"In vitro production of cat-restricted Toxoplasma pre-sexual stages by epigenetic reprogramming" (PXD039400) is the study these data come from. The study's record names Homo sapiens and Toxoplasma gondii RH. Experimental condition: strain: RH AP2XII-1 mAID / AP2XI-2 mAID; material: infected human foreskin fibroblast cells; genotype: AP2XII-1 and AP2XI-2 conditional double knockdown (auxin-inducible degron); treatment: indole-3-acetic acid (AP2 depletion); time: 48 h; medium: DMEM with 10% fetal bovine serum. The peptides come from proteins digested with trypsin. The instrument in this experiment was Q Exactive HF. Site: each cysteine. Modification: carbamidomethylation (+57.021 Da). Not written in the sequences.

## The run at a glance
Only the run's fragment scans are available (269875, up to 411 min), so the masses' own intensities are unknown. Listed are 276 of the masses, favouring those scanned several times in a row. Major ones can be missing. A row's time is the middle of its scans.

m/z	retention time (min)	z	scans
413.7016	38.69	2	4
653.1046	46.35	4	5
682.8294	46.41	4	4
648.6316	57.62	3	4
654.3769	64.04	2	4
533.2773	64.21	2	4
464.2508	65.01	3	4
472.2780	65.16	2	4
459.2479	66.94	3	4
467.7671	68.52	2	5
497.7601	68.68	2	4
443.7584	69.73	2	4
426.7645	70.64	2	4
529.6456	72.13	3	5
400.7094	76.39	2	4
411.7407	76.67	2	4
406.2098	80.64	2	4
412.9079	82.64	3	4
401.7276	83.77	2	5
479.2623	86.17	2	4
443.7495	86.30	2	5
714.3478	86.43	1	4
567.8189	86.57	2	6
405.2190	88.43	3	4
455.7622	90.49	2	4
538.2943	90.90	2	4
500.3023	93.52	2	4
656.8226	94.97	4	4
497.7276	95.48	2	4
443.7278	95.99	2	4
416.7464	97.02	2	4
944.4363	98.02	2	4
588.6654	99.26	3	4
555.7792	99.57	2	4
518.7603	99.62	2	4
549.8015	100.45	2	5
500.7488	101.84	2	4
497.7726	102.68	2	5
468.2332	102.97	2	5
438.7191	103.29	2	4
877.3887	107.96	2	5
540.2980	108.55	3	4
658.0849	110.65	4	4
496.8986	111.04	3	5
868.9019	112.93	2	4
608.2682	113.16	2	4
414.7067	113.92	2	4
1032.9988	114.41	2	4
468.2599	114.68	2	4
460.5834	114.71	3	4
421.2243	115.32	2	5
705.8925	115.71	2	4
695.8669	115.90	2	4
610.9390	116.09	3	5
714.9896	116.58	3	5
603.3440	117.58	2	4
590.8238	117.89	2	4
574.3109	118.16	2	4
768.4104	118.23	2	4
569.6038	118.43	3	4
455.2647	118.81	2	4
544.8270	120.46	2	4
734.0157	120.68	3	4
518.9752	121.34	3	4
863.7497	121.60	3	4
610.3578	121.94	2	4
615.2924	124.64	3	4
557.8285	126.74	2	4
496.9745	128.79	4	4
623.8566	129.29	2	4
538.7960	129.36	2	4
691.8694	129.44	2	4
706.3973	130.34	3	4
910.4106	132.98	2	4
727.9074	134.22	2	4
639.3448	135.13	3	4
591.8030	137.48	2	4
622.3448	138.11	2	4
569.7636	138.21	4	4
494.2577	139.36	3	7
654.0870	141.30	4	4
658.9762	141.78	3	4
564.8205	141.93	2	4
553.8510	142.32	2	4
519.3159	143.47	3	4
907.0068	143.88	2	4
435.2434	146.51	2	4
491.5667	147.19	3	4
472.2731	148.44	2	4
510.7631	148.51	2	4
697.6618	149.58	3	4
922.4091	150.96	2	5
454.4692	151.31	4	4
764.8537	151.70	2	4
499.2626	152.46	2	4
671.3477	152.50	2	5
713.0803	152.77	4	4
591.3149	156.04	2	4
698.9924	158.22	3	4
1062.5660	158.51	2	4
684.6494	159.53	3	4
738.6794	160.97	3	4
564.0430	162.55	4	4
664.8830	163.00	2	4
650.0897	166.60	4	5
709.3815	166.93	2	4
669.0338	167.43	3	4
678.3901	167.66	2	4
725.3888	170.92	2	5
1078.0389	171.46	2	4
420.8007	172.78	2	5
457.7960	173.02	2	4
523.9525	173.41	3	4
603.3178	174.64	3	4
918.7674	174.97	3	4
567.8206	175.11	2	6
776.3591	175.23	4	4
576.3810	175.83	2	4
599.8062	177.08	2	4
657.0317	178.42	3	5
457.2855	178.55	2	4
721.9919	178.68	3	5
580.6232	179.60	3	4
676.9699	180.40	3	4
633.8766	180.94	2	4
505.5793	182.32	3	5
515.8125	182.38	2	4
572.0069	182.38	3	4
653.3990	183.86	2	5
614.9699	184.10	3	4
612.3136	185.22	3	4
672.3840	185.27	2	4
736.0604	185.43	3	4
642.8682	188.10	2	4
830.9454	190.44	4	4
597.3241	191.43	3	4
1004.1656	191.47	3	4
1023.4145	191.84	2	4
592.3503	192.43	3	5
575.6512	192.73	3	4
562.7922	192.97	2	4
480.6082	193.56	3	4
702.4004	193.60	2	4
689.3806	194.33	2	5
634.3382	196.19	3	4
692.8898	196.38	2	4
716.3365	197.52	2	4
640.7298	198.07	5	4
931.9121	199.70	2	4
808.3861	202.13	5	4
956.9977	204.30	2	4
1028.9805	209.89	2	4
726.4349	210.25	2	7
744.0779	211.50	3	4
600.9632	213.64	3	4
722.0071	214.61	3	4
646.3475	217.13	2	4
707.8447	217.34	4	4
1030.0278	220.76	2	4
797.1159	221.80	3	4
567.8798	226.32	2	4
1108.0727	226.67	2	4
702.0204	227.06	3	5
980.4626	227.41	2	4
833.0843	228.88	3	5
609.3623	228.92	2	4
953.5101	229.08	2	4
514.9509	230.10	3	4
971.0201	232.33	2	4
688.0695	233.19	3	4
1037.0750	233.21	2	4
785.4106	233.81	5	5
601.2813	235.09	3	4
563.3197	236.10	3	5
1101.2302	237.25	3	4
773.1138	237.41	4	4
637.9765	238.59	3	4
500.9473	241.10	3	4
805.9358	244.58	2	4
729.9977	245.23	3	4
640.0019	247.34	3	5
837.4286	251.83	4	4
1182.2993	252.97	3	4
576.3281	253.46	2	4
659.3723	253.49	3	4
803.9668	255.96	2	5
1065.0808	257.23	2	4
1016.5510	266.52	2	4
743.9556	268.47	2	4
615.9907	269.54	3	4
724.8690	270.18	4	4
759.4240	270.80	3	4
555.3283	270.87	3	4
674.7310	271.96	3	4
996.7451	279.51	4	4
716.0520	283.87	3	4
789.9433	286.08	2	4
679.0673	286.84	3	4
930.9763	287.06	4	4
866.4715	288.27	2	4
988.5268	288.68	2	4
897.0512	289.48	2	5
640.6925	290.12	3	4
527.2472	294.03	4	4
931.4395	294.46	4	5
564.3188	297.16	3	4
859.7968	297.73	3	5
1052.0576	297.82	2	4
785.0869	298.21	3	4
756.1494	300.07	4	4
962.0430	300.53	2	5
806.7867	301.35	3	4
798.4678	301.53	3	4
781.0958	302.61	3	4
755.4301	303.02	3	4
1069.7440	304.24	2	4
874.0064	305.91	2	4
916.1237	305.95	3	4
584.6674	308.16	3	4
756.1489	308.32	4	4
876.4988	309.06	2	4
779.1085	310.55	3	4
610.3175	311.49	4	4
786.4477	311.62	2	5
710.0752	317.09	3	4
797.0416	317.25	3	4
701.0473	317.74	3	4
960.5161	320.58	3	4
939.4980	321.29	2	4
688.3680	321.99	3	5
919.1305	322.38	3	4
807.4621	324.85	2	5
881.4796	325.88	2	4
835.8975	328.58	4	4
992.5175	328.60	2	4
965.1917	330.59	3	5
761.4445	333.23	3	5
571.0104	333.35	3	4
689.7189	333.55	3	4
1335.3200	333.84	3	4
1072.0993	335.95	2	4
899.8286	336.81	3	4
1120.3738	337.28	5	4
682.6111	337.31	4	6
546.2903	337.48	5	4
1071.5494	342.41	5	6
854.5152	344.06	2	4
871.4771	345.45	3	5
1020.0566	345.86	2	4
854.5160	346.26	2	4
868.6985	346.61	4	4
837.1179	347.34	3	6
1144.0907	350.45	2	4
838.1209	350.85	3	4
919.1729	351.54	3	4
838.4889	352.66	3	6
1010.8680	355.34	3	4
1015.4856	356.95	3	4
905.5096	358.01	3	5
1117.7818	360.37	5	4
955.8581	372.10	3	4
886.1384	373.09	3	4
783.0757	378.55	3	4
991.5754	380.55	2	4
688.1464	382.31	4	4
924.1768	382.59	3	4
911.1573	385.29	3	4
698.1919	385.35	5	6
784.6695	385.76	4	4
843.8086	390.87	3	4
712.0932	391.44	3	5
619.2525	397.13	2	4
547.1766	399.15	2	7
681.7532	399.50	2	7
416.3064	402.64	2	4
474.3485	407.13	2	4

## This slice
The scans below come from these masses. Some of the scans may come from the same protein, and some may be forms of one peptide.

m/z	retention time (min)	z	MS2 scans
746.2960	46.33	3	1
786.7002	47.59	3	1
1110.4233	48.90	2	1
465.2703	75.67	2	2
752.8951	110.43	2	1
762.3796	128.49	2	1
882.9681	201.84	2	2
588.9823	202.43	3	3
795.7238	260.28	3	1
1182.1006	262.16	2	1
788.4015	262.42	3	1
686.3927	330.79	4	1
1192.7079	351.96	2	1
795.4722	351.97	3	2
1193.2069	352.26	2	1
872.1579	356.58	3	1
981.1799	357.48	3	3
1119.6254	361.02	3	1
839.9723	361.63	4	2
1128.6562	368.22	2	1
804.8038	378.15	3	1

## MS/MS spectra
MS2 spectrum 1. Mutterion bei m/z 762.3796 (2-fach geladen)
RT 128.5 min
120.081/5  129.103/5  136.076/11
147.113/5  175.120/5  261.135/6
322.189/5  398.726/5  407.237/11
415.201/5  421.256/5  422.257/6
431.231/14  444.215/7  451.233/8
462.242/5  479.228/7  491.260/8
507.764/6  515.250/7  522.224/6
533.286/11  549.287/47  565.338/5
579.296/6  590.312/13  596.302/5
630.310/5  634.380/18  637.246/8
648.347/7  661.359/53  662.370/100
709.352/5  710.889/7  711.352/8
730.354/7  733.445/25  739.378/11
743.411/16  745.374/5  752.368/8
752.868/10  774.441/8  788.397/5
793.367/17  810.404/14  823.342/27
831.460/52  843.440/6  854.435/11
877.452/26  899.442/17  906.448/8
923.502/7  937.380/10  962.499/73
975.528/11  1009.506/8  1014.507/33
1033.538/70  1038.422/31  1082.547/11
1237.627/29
Peptide call: AQSDLAQALNAVDAH - 0.40
Annotated peaks: y7 at 739.378 | y10 at 1009.506 | y12 at 1237.627 | b5 at 515.250

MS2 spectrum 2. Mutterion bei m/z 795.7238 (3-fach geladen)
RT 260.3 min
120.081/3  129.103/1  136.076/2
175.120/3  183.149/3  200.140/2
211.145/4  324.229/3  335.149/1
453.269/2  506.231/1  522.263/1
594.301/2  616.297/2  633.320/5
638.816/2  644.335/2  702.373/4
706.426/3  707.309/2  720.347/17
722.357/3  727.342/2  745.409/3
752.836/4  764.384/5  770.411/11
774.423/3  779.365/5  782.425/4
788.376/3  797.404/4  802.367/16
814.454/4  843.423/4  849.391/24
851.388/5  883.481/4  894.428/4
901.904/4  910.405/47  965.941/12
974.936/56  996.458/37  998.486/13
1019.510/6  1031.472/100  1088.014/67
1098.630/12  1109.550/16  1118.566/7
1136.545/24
Peptide call: none found

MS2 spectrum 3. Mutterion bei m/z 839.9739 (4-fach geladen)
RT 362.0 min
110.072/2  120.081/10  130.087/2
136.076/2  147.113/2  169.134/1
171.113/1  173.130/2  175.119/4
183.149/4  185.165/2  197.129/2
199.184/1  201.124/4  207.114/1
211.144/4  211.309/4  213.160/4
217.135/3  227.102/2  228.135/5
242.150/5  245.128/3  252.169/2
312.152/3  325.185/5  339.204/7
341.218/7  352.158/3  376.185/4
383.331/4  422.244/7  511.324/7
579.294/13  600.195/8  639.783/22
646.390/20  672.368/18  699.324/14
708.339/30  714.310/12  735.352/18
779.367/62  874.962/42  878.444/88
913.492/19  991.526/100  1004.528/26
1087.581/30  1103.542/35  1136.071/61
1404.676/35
Peptide call: VQLVAAFLDLPLQTVPFTVGKDDKDPAFLAK - 0.60
Annotated peaks: y1 at 147.113 | y6 at 646.390 | y9 at 1004.528 | y16^2+ at 874.962 | b2 at 228.135 | b3 at 341.218 | b5 at 511.324 | y1-NH3 at 130.087 | y2-NH3 at 201.124 | immonium F at 120.081

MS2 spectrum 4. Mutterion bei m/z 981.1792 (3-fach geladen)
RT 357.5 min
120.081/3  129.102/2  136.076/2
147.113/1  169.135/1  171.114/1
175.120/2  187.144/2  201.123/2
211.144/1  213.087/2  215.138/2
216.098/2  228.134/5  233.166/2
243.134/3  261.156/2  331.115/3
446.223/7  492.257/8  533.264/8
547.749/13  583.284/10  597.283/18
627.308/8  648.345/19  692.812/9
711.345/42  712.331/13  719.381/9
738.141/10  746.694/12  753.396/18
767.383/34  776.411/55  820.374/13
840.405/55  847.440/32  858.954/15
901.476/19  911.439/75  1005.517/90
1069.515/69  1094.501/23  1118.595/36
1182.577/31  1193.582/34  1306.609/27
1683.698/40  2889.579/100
Peptide call: EEGSGHAGAIAGGVIGGLLLLSAAGAGVAYM[Oxidation]R - 0.90
Annotated peaks: y1 at 175.120 | y8 at 840.405 | y9 at 911.439 | y11 at 1069.515 | y12 at 1182.577 | y13^2+ at 648.345 | b13 at 1094.501 | b13^2+ at 547.749 | b14^2+ at 597.283 | b18^2+ at 767.383 | y4-CH4SO at 492.257 | y7-CH4SO at 719.381 | y8-CH4SO at 776.411 | y9-CH4SO at 847.440 | y11-CH4SO at 1005.517 | y12-CH4SO at 1118.595 | y12-NH3^2+ at 583.284 | internal IGG at 228.134 | immonium Y at 136.076

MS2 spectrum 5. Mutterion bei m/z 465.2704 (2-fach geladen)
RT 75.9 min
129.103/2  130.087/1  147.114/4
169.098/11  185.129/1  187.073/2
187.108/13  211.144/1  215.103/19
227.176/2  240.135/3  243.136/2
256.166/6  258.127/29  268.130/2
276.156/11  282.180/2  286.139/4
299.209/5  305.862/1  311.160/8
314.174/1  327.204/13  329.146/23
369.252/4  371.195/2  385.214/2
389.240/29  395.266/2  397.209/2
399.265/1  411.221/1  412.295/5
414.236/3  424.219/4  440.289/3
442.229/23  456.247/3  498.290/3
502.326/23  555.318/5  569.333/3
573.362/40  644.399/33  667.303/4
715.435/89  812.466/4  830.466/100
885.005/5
Peptide call: VDAAALLEK - 0.99
Annotated peaks: y1 at 147.114 | y2 at 276.156 | y3 at 389.240 | y4 at 502.326 | y5 at 573.362 | y6 at 644.399 | y7 at 715.435 | y8 at 830.466 | b2 at 215.103 | b3 at 286.139 | y1-H2O at 129.103 | y1-NH3 at 130.087 | b3-H2O at 268.130 | a2 at 187.108 | internal AL at 185.129 | internal DA at 187.073 | internal LL at 227.176 | internal LE at 243.136 | internal AAL at 256.166 | internal AAAL at 327.204 | internal DAAA at 329.146 | internal AALL at 369.252

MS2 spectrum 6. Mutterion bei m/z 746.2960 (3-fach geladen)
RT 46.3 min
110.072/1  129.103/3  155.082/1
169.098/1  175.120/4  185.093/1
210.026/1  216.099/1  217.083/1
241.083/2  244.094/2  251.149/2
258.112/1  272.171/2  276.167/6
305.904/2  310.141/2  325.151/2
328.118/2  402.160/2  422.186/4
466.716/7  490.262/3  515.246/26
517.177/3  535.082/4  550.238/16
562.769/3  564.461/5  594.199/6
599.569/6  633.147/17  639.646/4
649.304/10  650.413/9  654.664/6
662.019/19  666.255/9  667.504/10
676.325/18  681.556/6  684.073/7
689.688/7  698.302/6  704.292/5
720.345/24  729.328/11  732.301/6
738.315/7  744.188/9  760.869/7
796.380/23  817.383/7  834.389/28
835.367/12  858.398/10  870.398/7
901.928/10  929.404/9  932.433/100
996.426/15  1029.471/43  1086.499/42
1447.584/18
Peptide call: QESGCEENGCGPPDAVQSCR - 0.99
Annotated peaks: y1 at 175.120 | y3 at 422.186 | y4 at 550.238 | y5 at 649.304 | y6 at 720.345 | y7 at 835.367 | y8 at 932.433 | y8^2+ at 466.716 | y9 at 1029.471 | y9^2+ at 515.246 | y10 at 1086.499 | b2 at 258.112 | b4 at 402.160 | b2-NH3 at 241.083 | b3-NH3 at 328.118 | internal GP at 155.082 | internal QS at 216.099 | internal ES at 217.083 | internal EN at 244.094 | internal PPD at 310.141

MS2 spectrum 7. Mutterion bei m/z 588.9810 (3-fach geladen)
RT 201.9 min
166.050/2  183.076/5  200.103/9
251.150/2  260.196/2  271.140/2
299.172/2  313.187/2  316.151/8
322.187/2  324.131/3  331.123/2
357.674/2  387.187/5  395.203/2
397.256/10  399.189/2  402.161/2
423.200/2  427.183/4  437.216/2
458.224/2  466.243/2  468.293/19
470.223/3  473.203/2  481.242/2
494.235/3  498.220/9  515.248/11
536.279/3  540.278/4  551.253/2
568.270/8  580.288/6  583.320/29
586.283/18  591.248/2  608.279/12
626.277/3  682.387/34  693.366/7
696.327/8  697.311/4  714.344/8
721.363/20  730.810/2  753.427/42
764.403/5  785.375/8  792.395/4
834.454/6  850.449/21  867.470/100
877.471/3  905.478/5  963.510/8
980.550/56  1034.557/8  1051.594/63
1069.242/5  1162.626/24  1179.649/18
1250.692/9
Peptide call: AQSDLAQALNAVDAHLK - 0.99
Annotated peaks: y2 at 260.196 | y3 at 397.256 | y4 at 468.293 | y5 at 583.320 | y6 at 682.387 | y7 at 753.427 | y8 at 867.470 | y9 at 980.550 | y10 at 1051.594 | y11 at 1179.649 | y12 at 1250.692 | b2 at 200.103 | b4 at 402.161 | b5 at 515.248 | b6 at 586.283 | b7 at 714.344 | b8 at 785.375 | y8-NH3 at 850.449 | y10-NH3 at 1034.557 | y11-NH3 at 1162.626 | b2-NH3 at 183.076 | b5-NH3 at 498.220 | b6-H2O at 568.270 | b7-H2O at 696.327 | b7-NH3 at 697.311 | internal HL at 251.150 | internal AQA at 271.140 | internal ALN at 299.172 | internal LAQ at 313.187 | internal SDL at 316.151 | internal AHL at 322.187 | internal DAH at 324.131 | internal QSD at 331.123 | internal SDLA at 387.187 | internal VDAH at 423.200 | internal DAHL at 437.216

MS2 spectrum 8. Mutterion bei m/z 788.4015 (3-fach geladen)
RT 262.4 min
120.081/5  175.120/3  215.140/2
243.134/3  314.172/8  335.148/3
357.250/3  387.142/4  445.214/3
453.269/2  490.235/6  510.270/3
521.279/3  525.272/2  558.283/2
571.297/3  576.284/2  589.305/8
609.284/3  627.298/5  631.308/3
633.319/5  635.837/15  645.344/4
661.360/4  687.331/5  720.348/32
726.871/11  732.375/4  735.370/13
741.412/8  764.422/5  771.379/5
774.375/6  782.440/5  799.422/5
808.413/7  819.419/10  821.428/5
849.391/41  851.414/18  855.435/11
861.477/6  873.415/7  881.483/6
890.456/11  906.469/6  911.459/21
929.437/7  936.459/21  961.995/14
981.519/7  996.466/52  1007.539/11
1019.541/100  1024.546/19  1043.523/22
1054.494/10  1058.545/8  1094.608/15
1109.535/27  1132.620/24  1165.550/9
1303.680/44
Peptide call: LPLLESEVGGVCLFESNAICR - 0.99
Annotated peaks: y1 at 175.120 | y2 at 335.148 | y5 at 633.319 | y6 at 720.348 | y7 at 849.391 | y8 at 996.466 | y9 at 1109.535 | b7 at 782.440 | b8 at 881.483 | b11 at 1094.608 | b7-H2O at 764.422 | internal PLLE at 453.269 | immonium F at 120.081

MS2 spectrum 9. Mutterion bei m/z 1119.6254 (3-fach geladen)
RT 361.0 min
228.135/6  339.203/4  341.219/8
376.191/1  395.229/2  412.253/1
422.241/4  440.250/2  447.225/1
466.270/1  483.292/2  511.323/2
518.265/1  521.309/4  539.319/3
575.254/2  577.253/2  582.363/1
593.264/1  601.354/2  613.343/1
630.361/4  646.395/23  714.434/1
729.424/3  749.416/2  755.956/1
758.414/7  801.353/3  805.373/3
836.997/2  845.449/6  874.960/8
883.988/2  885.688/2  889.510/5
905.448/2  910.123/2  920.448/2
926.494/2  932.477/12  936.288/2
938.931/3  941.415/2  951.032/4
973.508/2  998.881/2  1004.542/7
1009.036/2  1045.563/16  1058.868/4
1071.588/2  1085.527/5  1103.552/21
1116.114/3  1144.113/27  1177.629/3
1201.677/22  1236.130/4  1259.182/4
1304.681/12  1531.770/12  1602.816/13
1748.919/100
Peptide call: VQLVAAFLDLPLQTVPFTVGKDDKDPAFLAK - 0.90
Annotated peaks: y6 at 646.395 | y8 at 889.510 | y9 at 1004.542 | y12 at 1304.681 | y16 at 1748.919 | y16^2+ at 874.960 | y21^2+ at 1144.113 | b2 at 228.135 | b3 at 341.219 | b5 at 511.323 | b6 at 582.363 | b7 at 729.424 | internal PLQ at 339.203 | internal QLVA at 412.253 | internal PLQT at 440.250 | internal AFLD at 447.225 | internal PLQTV at 539.319 | internal PFTVGK at 630.361

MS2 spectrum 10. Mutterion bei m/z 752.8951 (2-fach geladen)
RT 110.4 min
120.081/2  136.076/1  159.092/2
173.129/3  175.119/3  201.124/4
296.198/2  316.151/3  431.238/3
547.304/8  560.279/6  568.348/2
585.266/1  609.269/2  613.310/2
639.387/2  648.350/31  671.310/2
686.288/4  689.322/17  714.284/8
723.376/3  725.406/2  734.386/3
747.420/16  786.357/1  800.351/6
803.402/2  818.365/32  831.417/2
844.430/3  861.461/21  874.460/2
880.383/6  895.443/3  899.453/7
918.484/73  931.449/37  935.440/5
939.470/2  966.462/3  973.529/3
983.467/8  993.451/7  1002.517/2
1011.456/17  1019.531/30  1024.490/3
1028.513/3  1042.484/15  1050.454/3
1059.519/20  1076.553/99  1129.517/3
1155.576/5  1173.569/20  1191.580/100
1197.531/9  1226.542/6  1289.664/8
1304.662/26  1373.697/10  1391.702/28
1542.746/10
Peptide call: ISLDGTGNVTCIVR - 0.99
Annotated peaks: y1 at 175.119 | y4 at 547.304 | y5 at 648.350 | y6 at 747.420 | y7 at 861.461 | y7^2+ at 431.238 | y8 at 918.484 | y9 at 1019.531 | y10 at 1076.553 | y11 at 1191.580 | y12 at 1304.662 | y13 at 1391.702 | b2 at 201.124 | y7-NH3 at 844.430 | y10-NH3 at 1059.519 | y11-H2O at 1173.569 | y13-H2O at 1373.697 | b3-H2O at 296.198 | a2 at 173.129 | internal SLD at 316.151
Another precursor seems to contribute: FDQADHPSLWQLEEEQQR (3+), giving y4 at 560.279 | y5 at 689.322 | b6 at 714.284 | y6 at 818.365 | y7 at 931.449 | b9 at 1011.456 | b10 at 1197.531

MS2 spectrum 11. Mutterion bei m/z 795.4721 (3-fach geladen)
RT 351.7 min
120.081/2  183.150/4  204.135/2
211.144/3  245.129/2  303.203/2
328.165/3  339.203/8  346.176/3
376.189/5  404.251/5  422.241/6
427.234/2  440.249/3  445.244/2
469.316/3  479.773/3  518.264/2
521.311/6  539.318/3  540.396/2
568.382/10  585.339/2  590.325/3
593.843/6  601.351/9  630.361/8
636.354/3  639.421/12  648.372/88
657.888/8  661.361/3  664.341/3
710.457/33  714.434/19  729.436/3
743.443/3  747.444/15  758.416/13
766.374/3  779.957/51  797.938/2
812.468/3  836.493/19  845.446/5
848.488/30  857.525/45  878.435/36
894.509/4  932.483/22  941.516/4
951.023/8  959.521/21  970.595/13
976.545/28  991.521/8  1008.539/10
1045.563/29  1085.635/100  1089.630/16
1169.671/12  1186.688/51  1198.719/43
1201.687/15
Peptide call: KVQLVAAFLDLPLQTVPFTVGK - 0.99
Annotated peaks: y2 at 204.135 | y3 at 303.203 | y4 at 404.251 | y6 at 648.372 | y7 at 747.444 | y8 at 848.488 | y9 at 976.545 | y10 at 1089.630 | y11 at 1186.688 | y11^2+ at 593.843 | b4 at 469.316 | b5 at 568.382 | b6 at 639.421 | b7 at 710.457 | b8 at 857.525 | b10 at 1085.635 | b11 at 1198.719 | y6-H2O at 630.361 | y7-H2O at 729.436 | y9-NH3 at 959.521 | y9-H2O^2+ at 479.773 | b2-NH3 at 211.144 | b3-NH3 at 339.203 | internal PF at 245.129 | internal PFT-H2O at 328.165 | internal PFT at 346.176 | internal FLD at 376.189 | internal PLQT at 440.249 | internal TVPF at 445.244 | internal PLQTV at 539.318 | immonium F at 120.081

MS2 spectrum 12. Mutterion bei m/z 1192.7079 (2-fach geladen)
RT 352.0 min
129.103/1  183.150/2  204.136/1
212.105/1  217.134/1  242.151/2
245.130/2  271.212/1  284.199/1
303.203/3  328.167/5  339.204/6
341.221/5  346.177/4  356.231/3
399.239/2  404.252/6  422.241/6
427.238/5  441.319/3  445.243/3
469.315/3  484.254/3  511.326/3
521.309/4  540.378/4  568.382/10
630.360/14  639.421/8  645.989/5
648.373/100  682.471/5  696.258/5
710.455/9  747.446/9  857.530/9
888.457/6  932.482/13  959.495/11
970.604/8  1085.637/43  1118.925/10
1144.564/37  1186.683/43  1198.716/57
The same neutral mass as scan 11, in a different charge state and at about the same time. Recurring here: scan 11's b10, b11, y2, y3, y4, y6, y7 and y11.
Peptide call: KVQLVAAFLDLPLQTVPFTVGK - 0.99
Annotated peaks: y2 at 204.136 | y3 at 303.203 | y4 at 404.252 | y6 at 648.373 | y7 at 747.446 | y11 at 1186.683 | b3 at 356.231 | b4 at 469.315 | b5 at 568.382 | b6 at 639.421 | b7 at 710.455 | b8 at 857.530 | b9 at 970.604 | b10 at 1085.637 | b11 at 1198.716 | y1-H2O at 129.103 | y6-H2O at 630.360 | b3-NH3 at 339.204 | a4 at 441.319 | internal PF-CO at 217.134 | internal QL at 242.151 | internal PF at 245.130 | internal LVA at 284.199 | internal PFT-H2O at 328.167 | internal VQL at 341.221 | internal PFT at 346.177 | internal TVPF at 445.243

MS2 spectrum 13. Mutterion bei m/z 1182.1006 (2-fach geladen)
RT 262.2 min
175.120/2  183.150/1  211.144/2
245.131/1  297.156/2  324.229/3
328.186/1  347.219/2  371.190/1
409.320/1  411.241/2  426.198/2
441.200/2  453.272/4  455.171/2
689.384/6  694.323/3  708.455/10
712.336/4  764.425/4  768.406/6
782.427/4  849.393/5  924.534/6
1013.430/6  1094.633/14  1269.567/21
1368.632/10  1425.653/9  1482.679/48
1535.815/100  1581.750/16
The same neutral mass as scan 8, at another charge and at about the same time. Shared peaks include that scan's b7, y1 and y7.
Peptide call: LPLLESEVGGVCLFESNAICR - 0.90
Annotated peaks: y1 at 175.120 | y7 at 849.393 | y10 at 1269.567 | y11 at 1368.632 | y12 at 1425.653 | y13 at 1482.679 | y14 at 1581.750 | b2 at 211.144 | b3 at 324.229 | b7 at 782.427 | b7-H2O at 764.425 | a2 at 183.150 | internal PLLE at 453.272

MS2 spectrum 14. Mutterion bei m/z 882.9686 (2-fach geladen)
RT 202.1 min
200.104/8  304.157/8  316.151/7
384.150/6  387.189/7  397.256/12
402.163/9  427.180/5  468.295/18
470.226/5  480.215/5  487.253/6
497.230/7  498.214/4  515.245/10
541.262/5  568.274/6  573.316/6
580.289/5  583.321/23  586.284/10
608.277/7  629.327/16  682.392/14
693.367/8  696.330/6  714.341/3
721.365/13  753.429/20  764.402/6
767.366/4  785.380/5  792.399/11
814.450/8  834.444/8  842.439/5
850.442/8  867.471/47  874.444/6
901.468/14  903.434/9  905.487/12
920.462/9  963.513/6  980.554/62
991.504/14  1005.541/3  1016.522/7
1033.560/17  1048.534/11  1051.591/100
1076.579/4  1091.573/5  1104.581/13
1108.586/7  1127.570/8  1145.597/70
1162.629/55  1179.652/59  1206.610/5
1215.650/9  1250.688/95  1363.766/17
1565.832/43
Same neutral mass as scan 7, in a different charge state and at about the same time. The peaks in common include scan 7's y5, y6, y7, y8, y9, y10, y11 and y12.
Peptide call: AQSDLAQALNAVDAHLK - 0.99
Annotated peaks: y3 at 397.256 | y4 at 468.295 | y5 at 583.321 | y6 at 682.392 | y7 at 753.429 | y8 at 867.471 | y9 at 980.554 | y10 at 1051.591 | y11 at 1179.652 | y12 at 1250.688 | y13 at 1363.766 | y15 at 1565.832 | b2 at 200.104 | b4 at 402.163 | b5 at 515.245 | b6 at 586.284 | b7 at 714.341 | b8 at 785.380 | y8-NH3 at 850.442 | y11-NH3 at 1162.629 | b4-H2O at 384.150 | b6-H2O at 568.274 | b7-H2O at 696.330 | b8-H2O at 767.366 | a5 at 487.253 | internal SDL at 316.151 | internal SDLA at 387.189

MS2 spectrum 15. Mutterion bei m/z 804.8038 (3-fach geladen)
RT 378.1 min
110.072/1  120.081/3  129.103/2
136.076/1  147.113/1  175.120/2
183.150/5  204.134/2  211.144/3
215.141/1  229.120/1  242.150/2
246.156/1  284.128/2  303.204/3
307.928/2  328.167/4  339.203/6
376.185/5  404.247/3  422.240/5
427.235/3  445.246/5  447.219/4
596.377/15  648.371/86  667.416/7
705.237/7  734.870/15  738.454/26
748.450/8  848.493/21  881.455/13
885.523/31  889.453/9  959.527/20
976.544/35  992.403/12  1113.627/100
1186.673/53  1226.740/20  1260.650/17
Peptide call: unidentified

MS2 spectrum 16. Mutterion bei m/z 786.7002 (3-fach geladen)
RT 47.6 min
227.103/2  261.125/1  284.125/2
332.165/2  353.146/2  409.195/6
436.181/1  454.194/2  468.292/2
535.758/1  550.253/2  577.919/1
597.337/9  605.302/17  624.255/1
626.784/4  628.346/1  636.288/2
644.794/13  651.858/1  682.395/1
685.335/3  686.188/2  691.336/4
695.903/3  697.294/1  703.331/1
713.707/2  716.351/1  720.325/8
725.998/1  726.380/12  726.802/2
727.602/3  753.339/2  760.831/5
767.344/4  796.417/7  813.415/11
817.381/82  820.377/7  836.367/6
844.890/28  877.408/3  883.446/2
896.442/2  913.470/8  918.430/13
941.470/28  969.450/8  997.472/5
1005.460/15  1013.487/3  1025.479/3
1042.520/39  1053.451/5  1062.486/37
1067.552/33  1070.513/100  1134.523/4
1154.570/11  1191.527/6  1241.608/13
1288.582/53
Peptide call: RTPLEESQEPEGSTPDSQQSR - 0.99
Annotated peaks: y5 at 605.302 | y6 at 720.325 | y7 at 817.381 | y7^2+ at 409.195 | y8 at 918.430 | y9 at 1005.460 | y10 at 1062.486 | y11 at 1191.527 | y12 at 1288.582 | y12^2+ at 644.794 | b4 at 468.292 | b5 at 597.337 | b6 at 726.380 | b7 at 813.415 | b8 at 941.470 | b9 at 1070.513 | b9^2+ at 535.758 | b16^2+ at 877.408 | a8 at 913.470 | a9 at 1042.520 | internal EP at 227.103 | internal PEG at 284.125

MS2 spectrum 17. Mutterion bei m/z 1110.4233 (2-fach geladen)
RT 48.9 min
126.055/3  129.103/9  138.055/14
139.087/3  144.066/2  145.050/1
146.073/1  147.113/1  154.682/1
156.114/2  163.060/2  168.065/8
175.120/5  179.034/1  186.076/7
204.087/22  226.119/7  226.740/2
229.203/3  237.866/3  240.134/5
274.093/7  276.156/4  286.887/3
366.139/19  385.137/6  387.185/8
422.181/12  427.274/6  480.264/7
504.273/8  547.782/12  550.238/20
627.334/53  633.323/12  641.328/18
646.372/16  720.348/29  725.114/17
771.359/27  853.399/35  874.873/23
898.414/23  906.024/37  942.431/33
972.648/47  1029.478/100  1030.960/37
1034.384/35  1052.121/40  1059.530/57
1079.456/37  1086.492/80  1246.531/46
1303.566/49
Relative to scan 6, this peptide measures about 17.03 Da lighter. Recurring here: scan 6's y1, y3, y4, y6, y9 and y10.
Peptide call: [Gln->pyro-Glu]-QESGCEENGCGPPDAVQSCR - 0.90
Annotated peaks: y1 at 175.120 | y3 at 422.181 | y4 at 550.238 | y6 at 720.348 | y9 at 1029.478 | y10 at 1086.492 | y11 at 1246.531 | y12 at 1303.566 | b4 at 385.137

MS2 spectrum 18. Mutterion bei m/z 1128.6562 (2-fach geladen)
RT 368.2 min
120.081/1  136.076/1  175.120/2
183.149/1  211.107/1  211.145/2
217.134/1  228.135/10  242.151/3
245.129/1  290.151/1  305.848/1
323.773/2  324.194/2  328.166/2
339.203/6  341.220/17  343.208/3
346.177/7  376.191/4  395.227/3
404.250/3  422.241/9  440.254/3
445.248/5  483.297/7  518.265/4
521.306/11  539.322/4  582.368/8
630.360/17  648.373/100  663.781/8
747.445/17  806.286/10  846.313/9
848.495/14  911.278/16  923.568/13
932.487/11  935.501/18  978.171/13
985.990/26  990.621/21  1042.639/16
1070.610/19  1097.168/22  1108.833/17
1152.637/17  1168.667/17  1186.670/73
Compared with scan 11, the neutral mass is about 128.10 Da lighter. Shared peaks include scan 11's y4, y6, y7, y8 and y11. Moved by the same mass: scan 11's b4 to 341.220 (b3 here), b7 to 582.368 (b6 here), b11 to 1070.610 (b10 here).
Peptide call: VQLVAAFLDLPLQTVPFTVGK - 0.90
Annotated peaks: y4 at 404.250 | y6 at 648.373 | y7 at 747.445 | y8 at 848.495 | y11 at 1186.670 | b2 at 228.135 | b3 at 341.220 | b6 at 582.368 | b10 at 1070.610 | y6-H2O at 630.360 | y11-H2O at 1168.667 | b2-NH3 at 211.107 | b3-NH3 at 324.194 | a10 at 1042.639 | internal LP-CO at 183.149 | internal LP at 211.145 | internal PF-CO at 217.134 | internal QL at 242.151 | internal PF at 245.129 | internal AAF at 290.151 | internal PFT-H2O at 328.166 | internal PLQ at 339.203 | internal PFT at 346.177 | internal FLD at 376.191 | internal PLQT at 440.254 | internal TVPF at 445.248 | internal PLQTV at 539.322 | immonium F at 120.081

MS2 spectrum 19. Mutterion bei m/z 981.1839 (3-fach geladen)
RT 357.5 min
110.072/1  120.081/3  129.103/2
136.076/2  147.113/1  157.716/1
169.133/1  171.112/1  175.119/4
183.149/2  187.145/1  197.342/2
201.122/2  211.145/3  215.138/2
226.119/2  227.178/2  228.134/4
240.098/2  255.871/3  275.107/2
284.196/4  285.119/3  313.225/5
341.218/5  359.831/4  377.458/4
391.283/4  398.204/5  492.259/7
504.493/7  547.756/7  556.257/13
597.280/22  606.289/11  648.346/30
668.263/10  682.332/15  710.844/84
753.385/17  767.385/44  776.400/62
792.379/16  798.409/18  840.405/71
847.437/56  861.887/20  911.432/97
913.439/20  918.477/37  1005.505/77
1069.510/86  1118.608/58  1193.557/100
The same precursor as scan 4 and at about the same time. Recurring here: that scan's b13^2+, b14^2+, b18^2+, y1, y8, y9, y11 and y13^2+.
Peptide call: EEGSGHAGAIAGGVIGGLLLLSAAGAGVAYM[Oxidation]R - 0.90
Annotated peaks: y1 at 175.119 | y4 at 556.257 | y8 at 840.405 | y9 at 911.432 | y11 at 1069.510 | y13^2+ at 648.346 | b7 at 668.263 | b13^2+ at 547.756 | b14 at 1193.557 | b14^2+ at 597.280 | b16^2+ at 682.332 | b17^2+ at 710.844 | b18^2+ at 767.385 | y4-CH4SO at 492.259 | y8-CH4SO at 776.400 | y9-CH4SO at 847.437 | y10-CH4SO at 918.477 | internal IG at 171.112 | internal LS at 201.122 | internal IGG at 228.134 | internal GLL at 284.196 | internal IGGL at 341.218 | immonium H at 110.072 | immonium Y at 136.076

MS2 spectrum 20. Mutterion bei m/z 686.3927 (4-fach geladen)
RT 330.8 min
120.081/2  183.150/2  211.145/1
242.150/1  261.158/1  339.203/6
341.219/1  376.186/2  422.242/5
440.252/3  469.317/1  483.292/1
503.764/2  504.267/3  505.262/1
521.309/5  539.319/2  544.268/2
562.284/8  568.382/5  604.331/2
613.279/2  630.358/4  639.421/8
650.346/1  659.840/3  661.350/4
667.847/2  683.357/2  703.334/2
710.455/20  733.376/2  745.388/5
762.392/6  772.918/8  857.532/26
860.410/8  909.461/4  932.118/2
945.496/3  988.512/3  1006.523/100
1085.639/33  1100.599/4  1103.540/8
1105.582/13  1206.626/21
Compared with scan 12, the neutral mass is about 358.14 Da heavier. The peaks in common include that scan's b4, b5, b6, b7, b8 and b10. Moved by the same mass: that scan's y2 to 562.284 (y5 here), y3 to 661.350 (y6 here), y4 to 762.392 (y7 here), y6 to 1006.523 (y9 here), y7 to 1105.582 (y10 here).
Peptide call: KVQLVAAFLDLPLQTVPFTVGKDDK - 0.99
Annotated peaks: y4 at 505.262 | y5 at 562.284 | y6 at 661.350 | y7 at 762.392 | y8 at 909.461 | y9 at 1006.523 | y9^2+ at 503.764 | y10 at 1105.582 | y11 at 1206.626 | y12^2+ at 667.847 | y14^2+ at 772.918 | b4 at 469.317 | b5 at 568.382 | b6 at 639.421 | b7 at 710.455 | b8 at 857.532 | b10 at 1085.639 | y5-H2O at 544.268 | y9-H2O at 988.512 | b2-NH3 at 211.145 | b3-NH3 at 339.203 | internal QL at 242.150 | internal FL at 261.158 | internal VQL at 341.219 | internal FLD at 376.186 | internal PLQT at 440.252 | internal PLQTV at 539.319 | internal PFTVGK at 630.358 | immonium F at 120.081

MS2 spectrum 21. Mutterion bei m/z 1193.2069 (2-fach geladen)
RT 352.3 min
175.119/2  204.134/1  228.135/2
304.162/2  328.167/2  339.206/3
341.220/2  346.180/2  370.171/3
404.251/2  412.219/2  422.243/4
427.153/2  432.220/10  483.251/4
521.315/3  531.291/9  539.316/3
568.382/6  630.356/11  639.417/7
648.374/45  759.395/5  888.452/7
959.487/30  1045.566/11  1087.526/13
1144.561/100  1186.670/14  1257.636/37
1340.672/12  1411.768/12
Peptide call: KVQLVAAFLDLPLQTVPFTVGK via the M+1 peak - 0.85
Annotated peaks: y2 at 204.134 | y4 at 404.251 | y6 at 648.374 | y11 at 1186.670 | b5 at 568.382 | b6 at 639.417 | y6-H2O at 630.356 | b3-NH3 at 339.206 | internal VQL at 341.220 | internal PLQTV at 539.316

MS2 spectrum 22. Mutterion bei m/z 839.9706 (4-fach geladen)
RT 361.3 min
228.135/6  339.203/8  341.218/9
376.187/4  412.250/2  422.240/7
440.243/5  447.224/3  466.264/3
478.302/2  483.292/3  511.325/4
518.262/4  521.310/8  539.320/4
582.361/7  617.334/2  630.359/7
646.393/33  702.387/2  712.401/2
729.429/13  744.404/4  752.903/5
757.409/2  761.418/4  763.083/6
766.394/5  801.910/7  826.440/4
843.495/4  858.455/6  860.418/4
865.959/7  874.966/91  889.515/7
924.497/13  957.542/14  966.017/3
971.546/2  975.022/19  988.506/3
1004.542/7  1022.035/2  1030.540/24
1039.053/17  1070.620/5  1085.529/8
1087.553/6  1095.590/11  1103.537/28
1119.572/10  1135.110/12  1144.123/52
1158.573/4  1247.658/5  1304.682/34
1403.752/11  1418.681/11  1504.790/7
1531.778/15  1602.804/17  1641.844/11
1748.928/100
Same neutral mass as scan 9, at another charge and at about the same time. Recurring here: scan 9's b7, y6, y8, y9, y12, y16, y16^2+ and y21^2+.
Peptide call: VQLVAAFLDLPLQTVPFTVGKDDKDPAFLAK - 0.99
Annotated peaks: y4 at 478.302 | y6 at 646.393 | y7 at 761.418 | y8 at 889.515 | y9 at 1004.542 | y10 at 1119.572 | y11 at 1247.658 | y12 at 1304.682 | y13 at 1403.752 | y13^2+ at 702.387 | y14 at 1504.790 | y14^2+ at 752.903 | y15^2+ at 826.440 | y16 at 1748.928 | y16^2+ at 874.966 | y17^2+ at 924.497 | y18^2+ at 975.022 | y19^2+ at 1039.053 | y20^2+ at 1095.590 | y21^2+ at 1144.123 | y21^3+ at 763.083 | b2 at 228.135 | b3 at 341.218 | b5 at 511.325 | b6 at 582.361 | b7 at 729.429 | b9 at 957.542 | b10 at 1070.620 | y16-H2O^2+ at 865.959 | y18-H2O^2+ at 966.017 | y19-NH3^2+ at 1030.540 | y21-H2O^2+ at 1135.110 | b7-NH3 at 712.401 | internal PLQ at 339.203 | internal FLD at 376.187 | internal AFLD at 447.224 | internal PLQTV at 539.320 | internal PFTVGK at 630.359

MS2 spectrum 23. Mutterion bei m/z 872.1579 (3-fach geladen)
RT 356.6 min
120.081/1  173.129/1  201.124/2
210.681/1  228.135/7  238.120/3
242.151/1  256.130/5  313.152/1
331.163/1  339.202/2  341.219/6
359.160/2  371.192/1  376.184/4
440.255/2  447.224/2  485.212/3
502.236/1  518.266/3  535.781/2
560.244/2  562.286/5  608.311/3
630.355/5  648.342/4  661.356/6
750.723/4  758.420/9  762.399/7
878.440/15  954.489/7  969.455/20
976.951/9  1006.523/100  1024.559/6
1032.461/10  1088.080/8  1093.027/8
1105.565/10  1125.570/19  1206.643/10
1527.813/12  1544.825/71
Relative to scan 20, the neutral mass is about 128.09 Da lighter. Recurring here: that scan's y5, y6, y7, y9 and y11. Shifted by that mass: that scan's b4 to 341.219 (b3 here).
Peptide call: VQLVAAFLDLPLQTVPFTVGKDDK - 0.90
Annotated peaks: y5 at 562.286 | y6 at 661.356 | y7 at 762.399 | y9 at 1006.523 | y11 at 1206.643 | y14 at 1544.825 | y20^2+ at 1088.080 | b2 at 228.135 | b3 at 341.219 | y3-H2O at 359.160 | y14-NH3 at 1527.813 | internal TV-CO at 173.129 | internal TV at 201.124 | internal QL at 242.151 | internal PLQ at 339.202 | internal PLQT at 440.255 | internal AFLD at 447.224 | immonium F at 120.081

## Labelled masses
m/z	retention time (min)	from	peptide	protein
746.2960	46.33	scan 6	QESGCEENGCGPPDAVQSCR	MIC6
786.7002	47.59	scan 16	RTPLEESQEPEGSTPDSQQSR	MIC6
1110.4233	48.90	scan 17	[Gln->pyro-Glu]-QESGCEENGCGPPDAVQSCR	MIC6
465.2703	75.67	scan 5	VDAAALLEK	Elongation factor 1-gamma, putative (B9Q2T3)
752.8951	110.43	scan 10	ISLDGTGNVTCIVR	MIC6
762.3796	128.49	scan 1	AQSDLAQALNAVDAH (only a guess)	Elongation factor 1-gamma, putative (B9Q2T3), if the peptide is right
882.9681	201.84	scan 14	AQSDLAQALNAVDAHLK	Elongation factor 1-gamma, putative (B9Q2T3)
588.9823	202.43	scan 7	AQSDLAQALNAVDAHLK	Elongation factor 1-gamma, putative (B9Q2T3)
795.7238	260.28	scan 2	unlabelled	-
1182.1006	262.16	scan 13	LPLLESEVGGVCLFESNAICR	Elongation factor 1-gamma, putative (B9Q2T3)
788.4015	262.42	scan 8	LPLLESEVGGVCLFESNAICR	Elongation factor 1-gamma, putative (B9Q2T3)
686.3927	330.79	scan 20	KVQLVAAFLDLPLQTVPFTVGKDDK	Elongation factor 1-gamma, putative (B9Q2T3)
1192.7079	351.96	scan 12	KVQLVAAFLDLPLQTVPFTVGK	Elongation factor 1-gamma, putative (B9Q2T3)
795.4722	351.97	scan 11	KVQLVAAFLDLPLQTVPFTVGK	Elongation factor 1-gamma, putative (B9Q2T3)
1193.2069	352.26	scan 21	KVQLVAAFLDLPLQTVPFTVGK via the M+1 peak	Elongation factor 1-gamma, putative (B9Q2T3)
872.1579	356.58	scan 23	VQLVAAFLDLPLQTVPFTVGKDDK	Elongation factor 1-gamma, putative (B9Q2T3)
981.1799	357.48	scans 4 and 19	EEGSGHAGAIAGGVIGGLLLLSAAGAGVAYM[Oxidation]R	MIC6
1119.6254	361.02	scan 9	VQLVAAFLDLPLQTVPFTVGKDDKDPAFLAK	Elongation factor 1-gamma, putative (B9Q2T3)
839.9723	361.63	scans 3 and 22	VQLVAAFLDLPLQTVPFTVGKDDKDPAFLAK	Elongation factor 1-gamma, putative (B9Q2T3)
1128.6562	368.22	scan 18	VQLVAAFLDLPLQTVPFTVGK	Elongation factor 1-gamma, putative (B9Q2T3)
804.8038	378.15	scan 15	unlabelled	-

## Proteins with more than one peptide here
- Scans 4, 6, 10, 16, 17 and 19: 4 peptides of Micronemal protein 6 (MIC6, Q9XYH7, Toxoplasma gondii). These scans cover residues 130-163, 244-264 and 282-313 of its 349 residues.
- Scans 5, 7, 8, 9, 11, 12, 13, 14, 18, 20, 21, 22 and 23: 8 peptides of Elongation factor 1-gamma, putative (BN1205_007630, B9Q2T3, Toxoplasma gondii). These scans cover residues 14-45, 51-71, 121-137 and 167-175 of its 394 residues. Scans 1 and 3 may belong here too.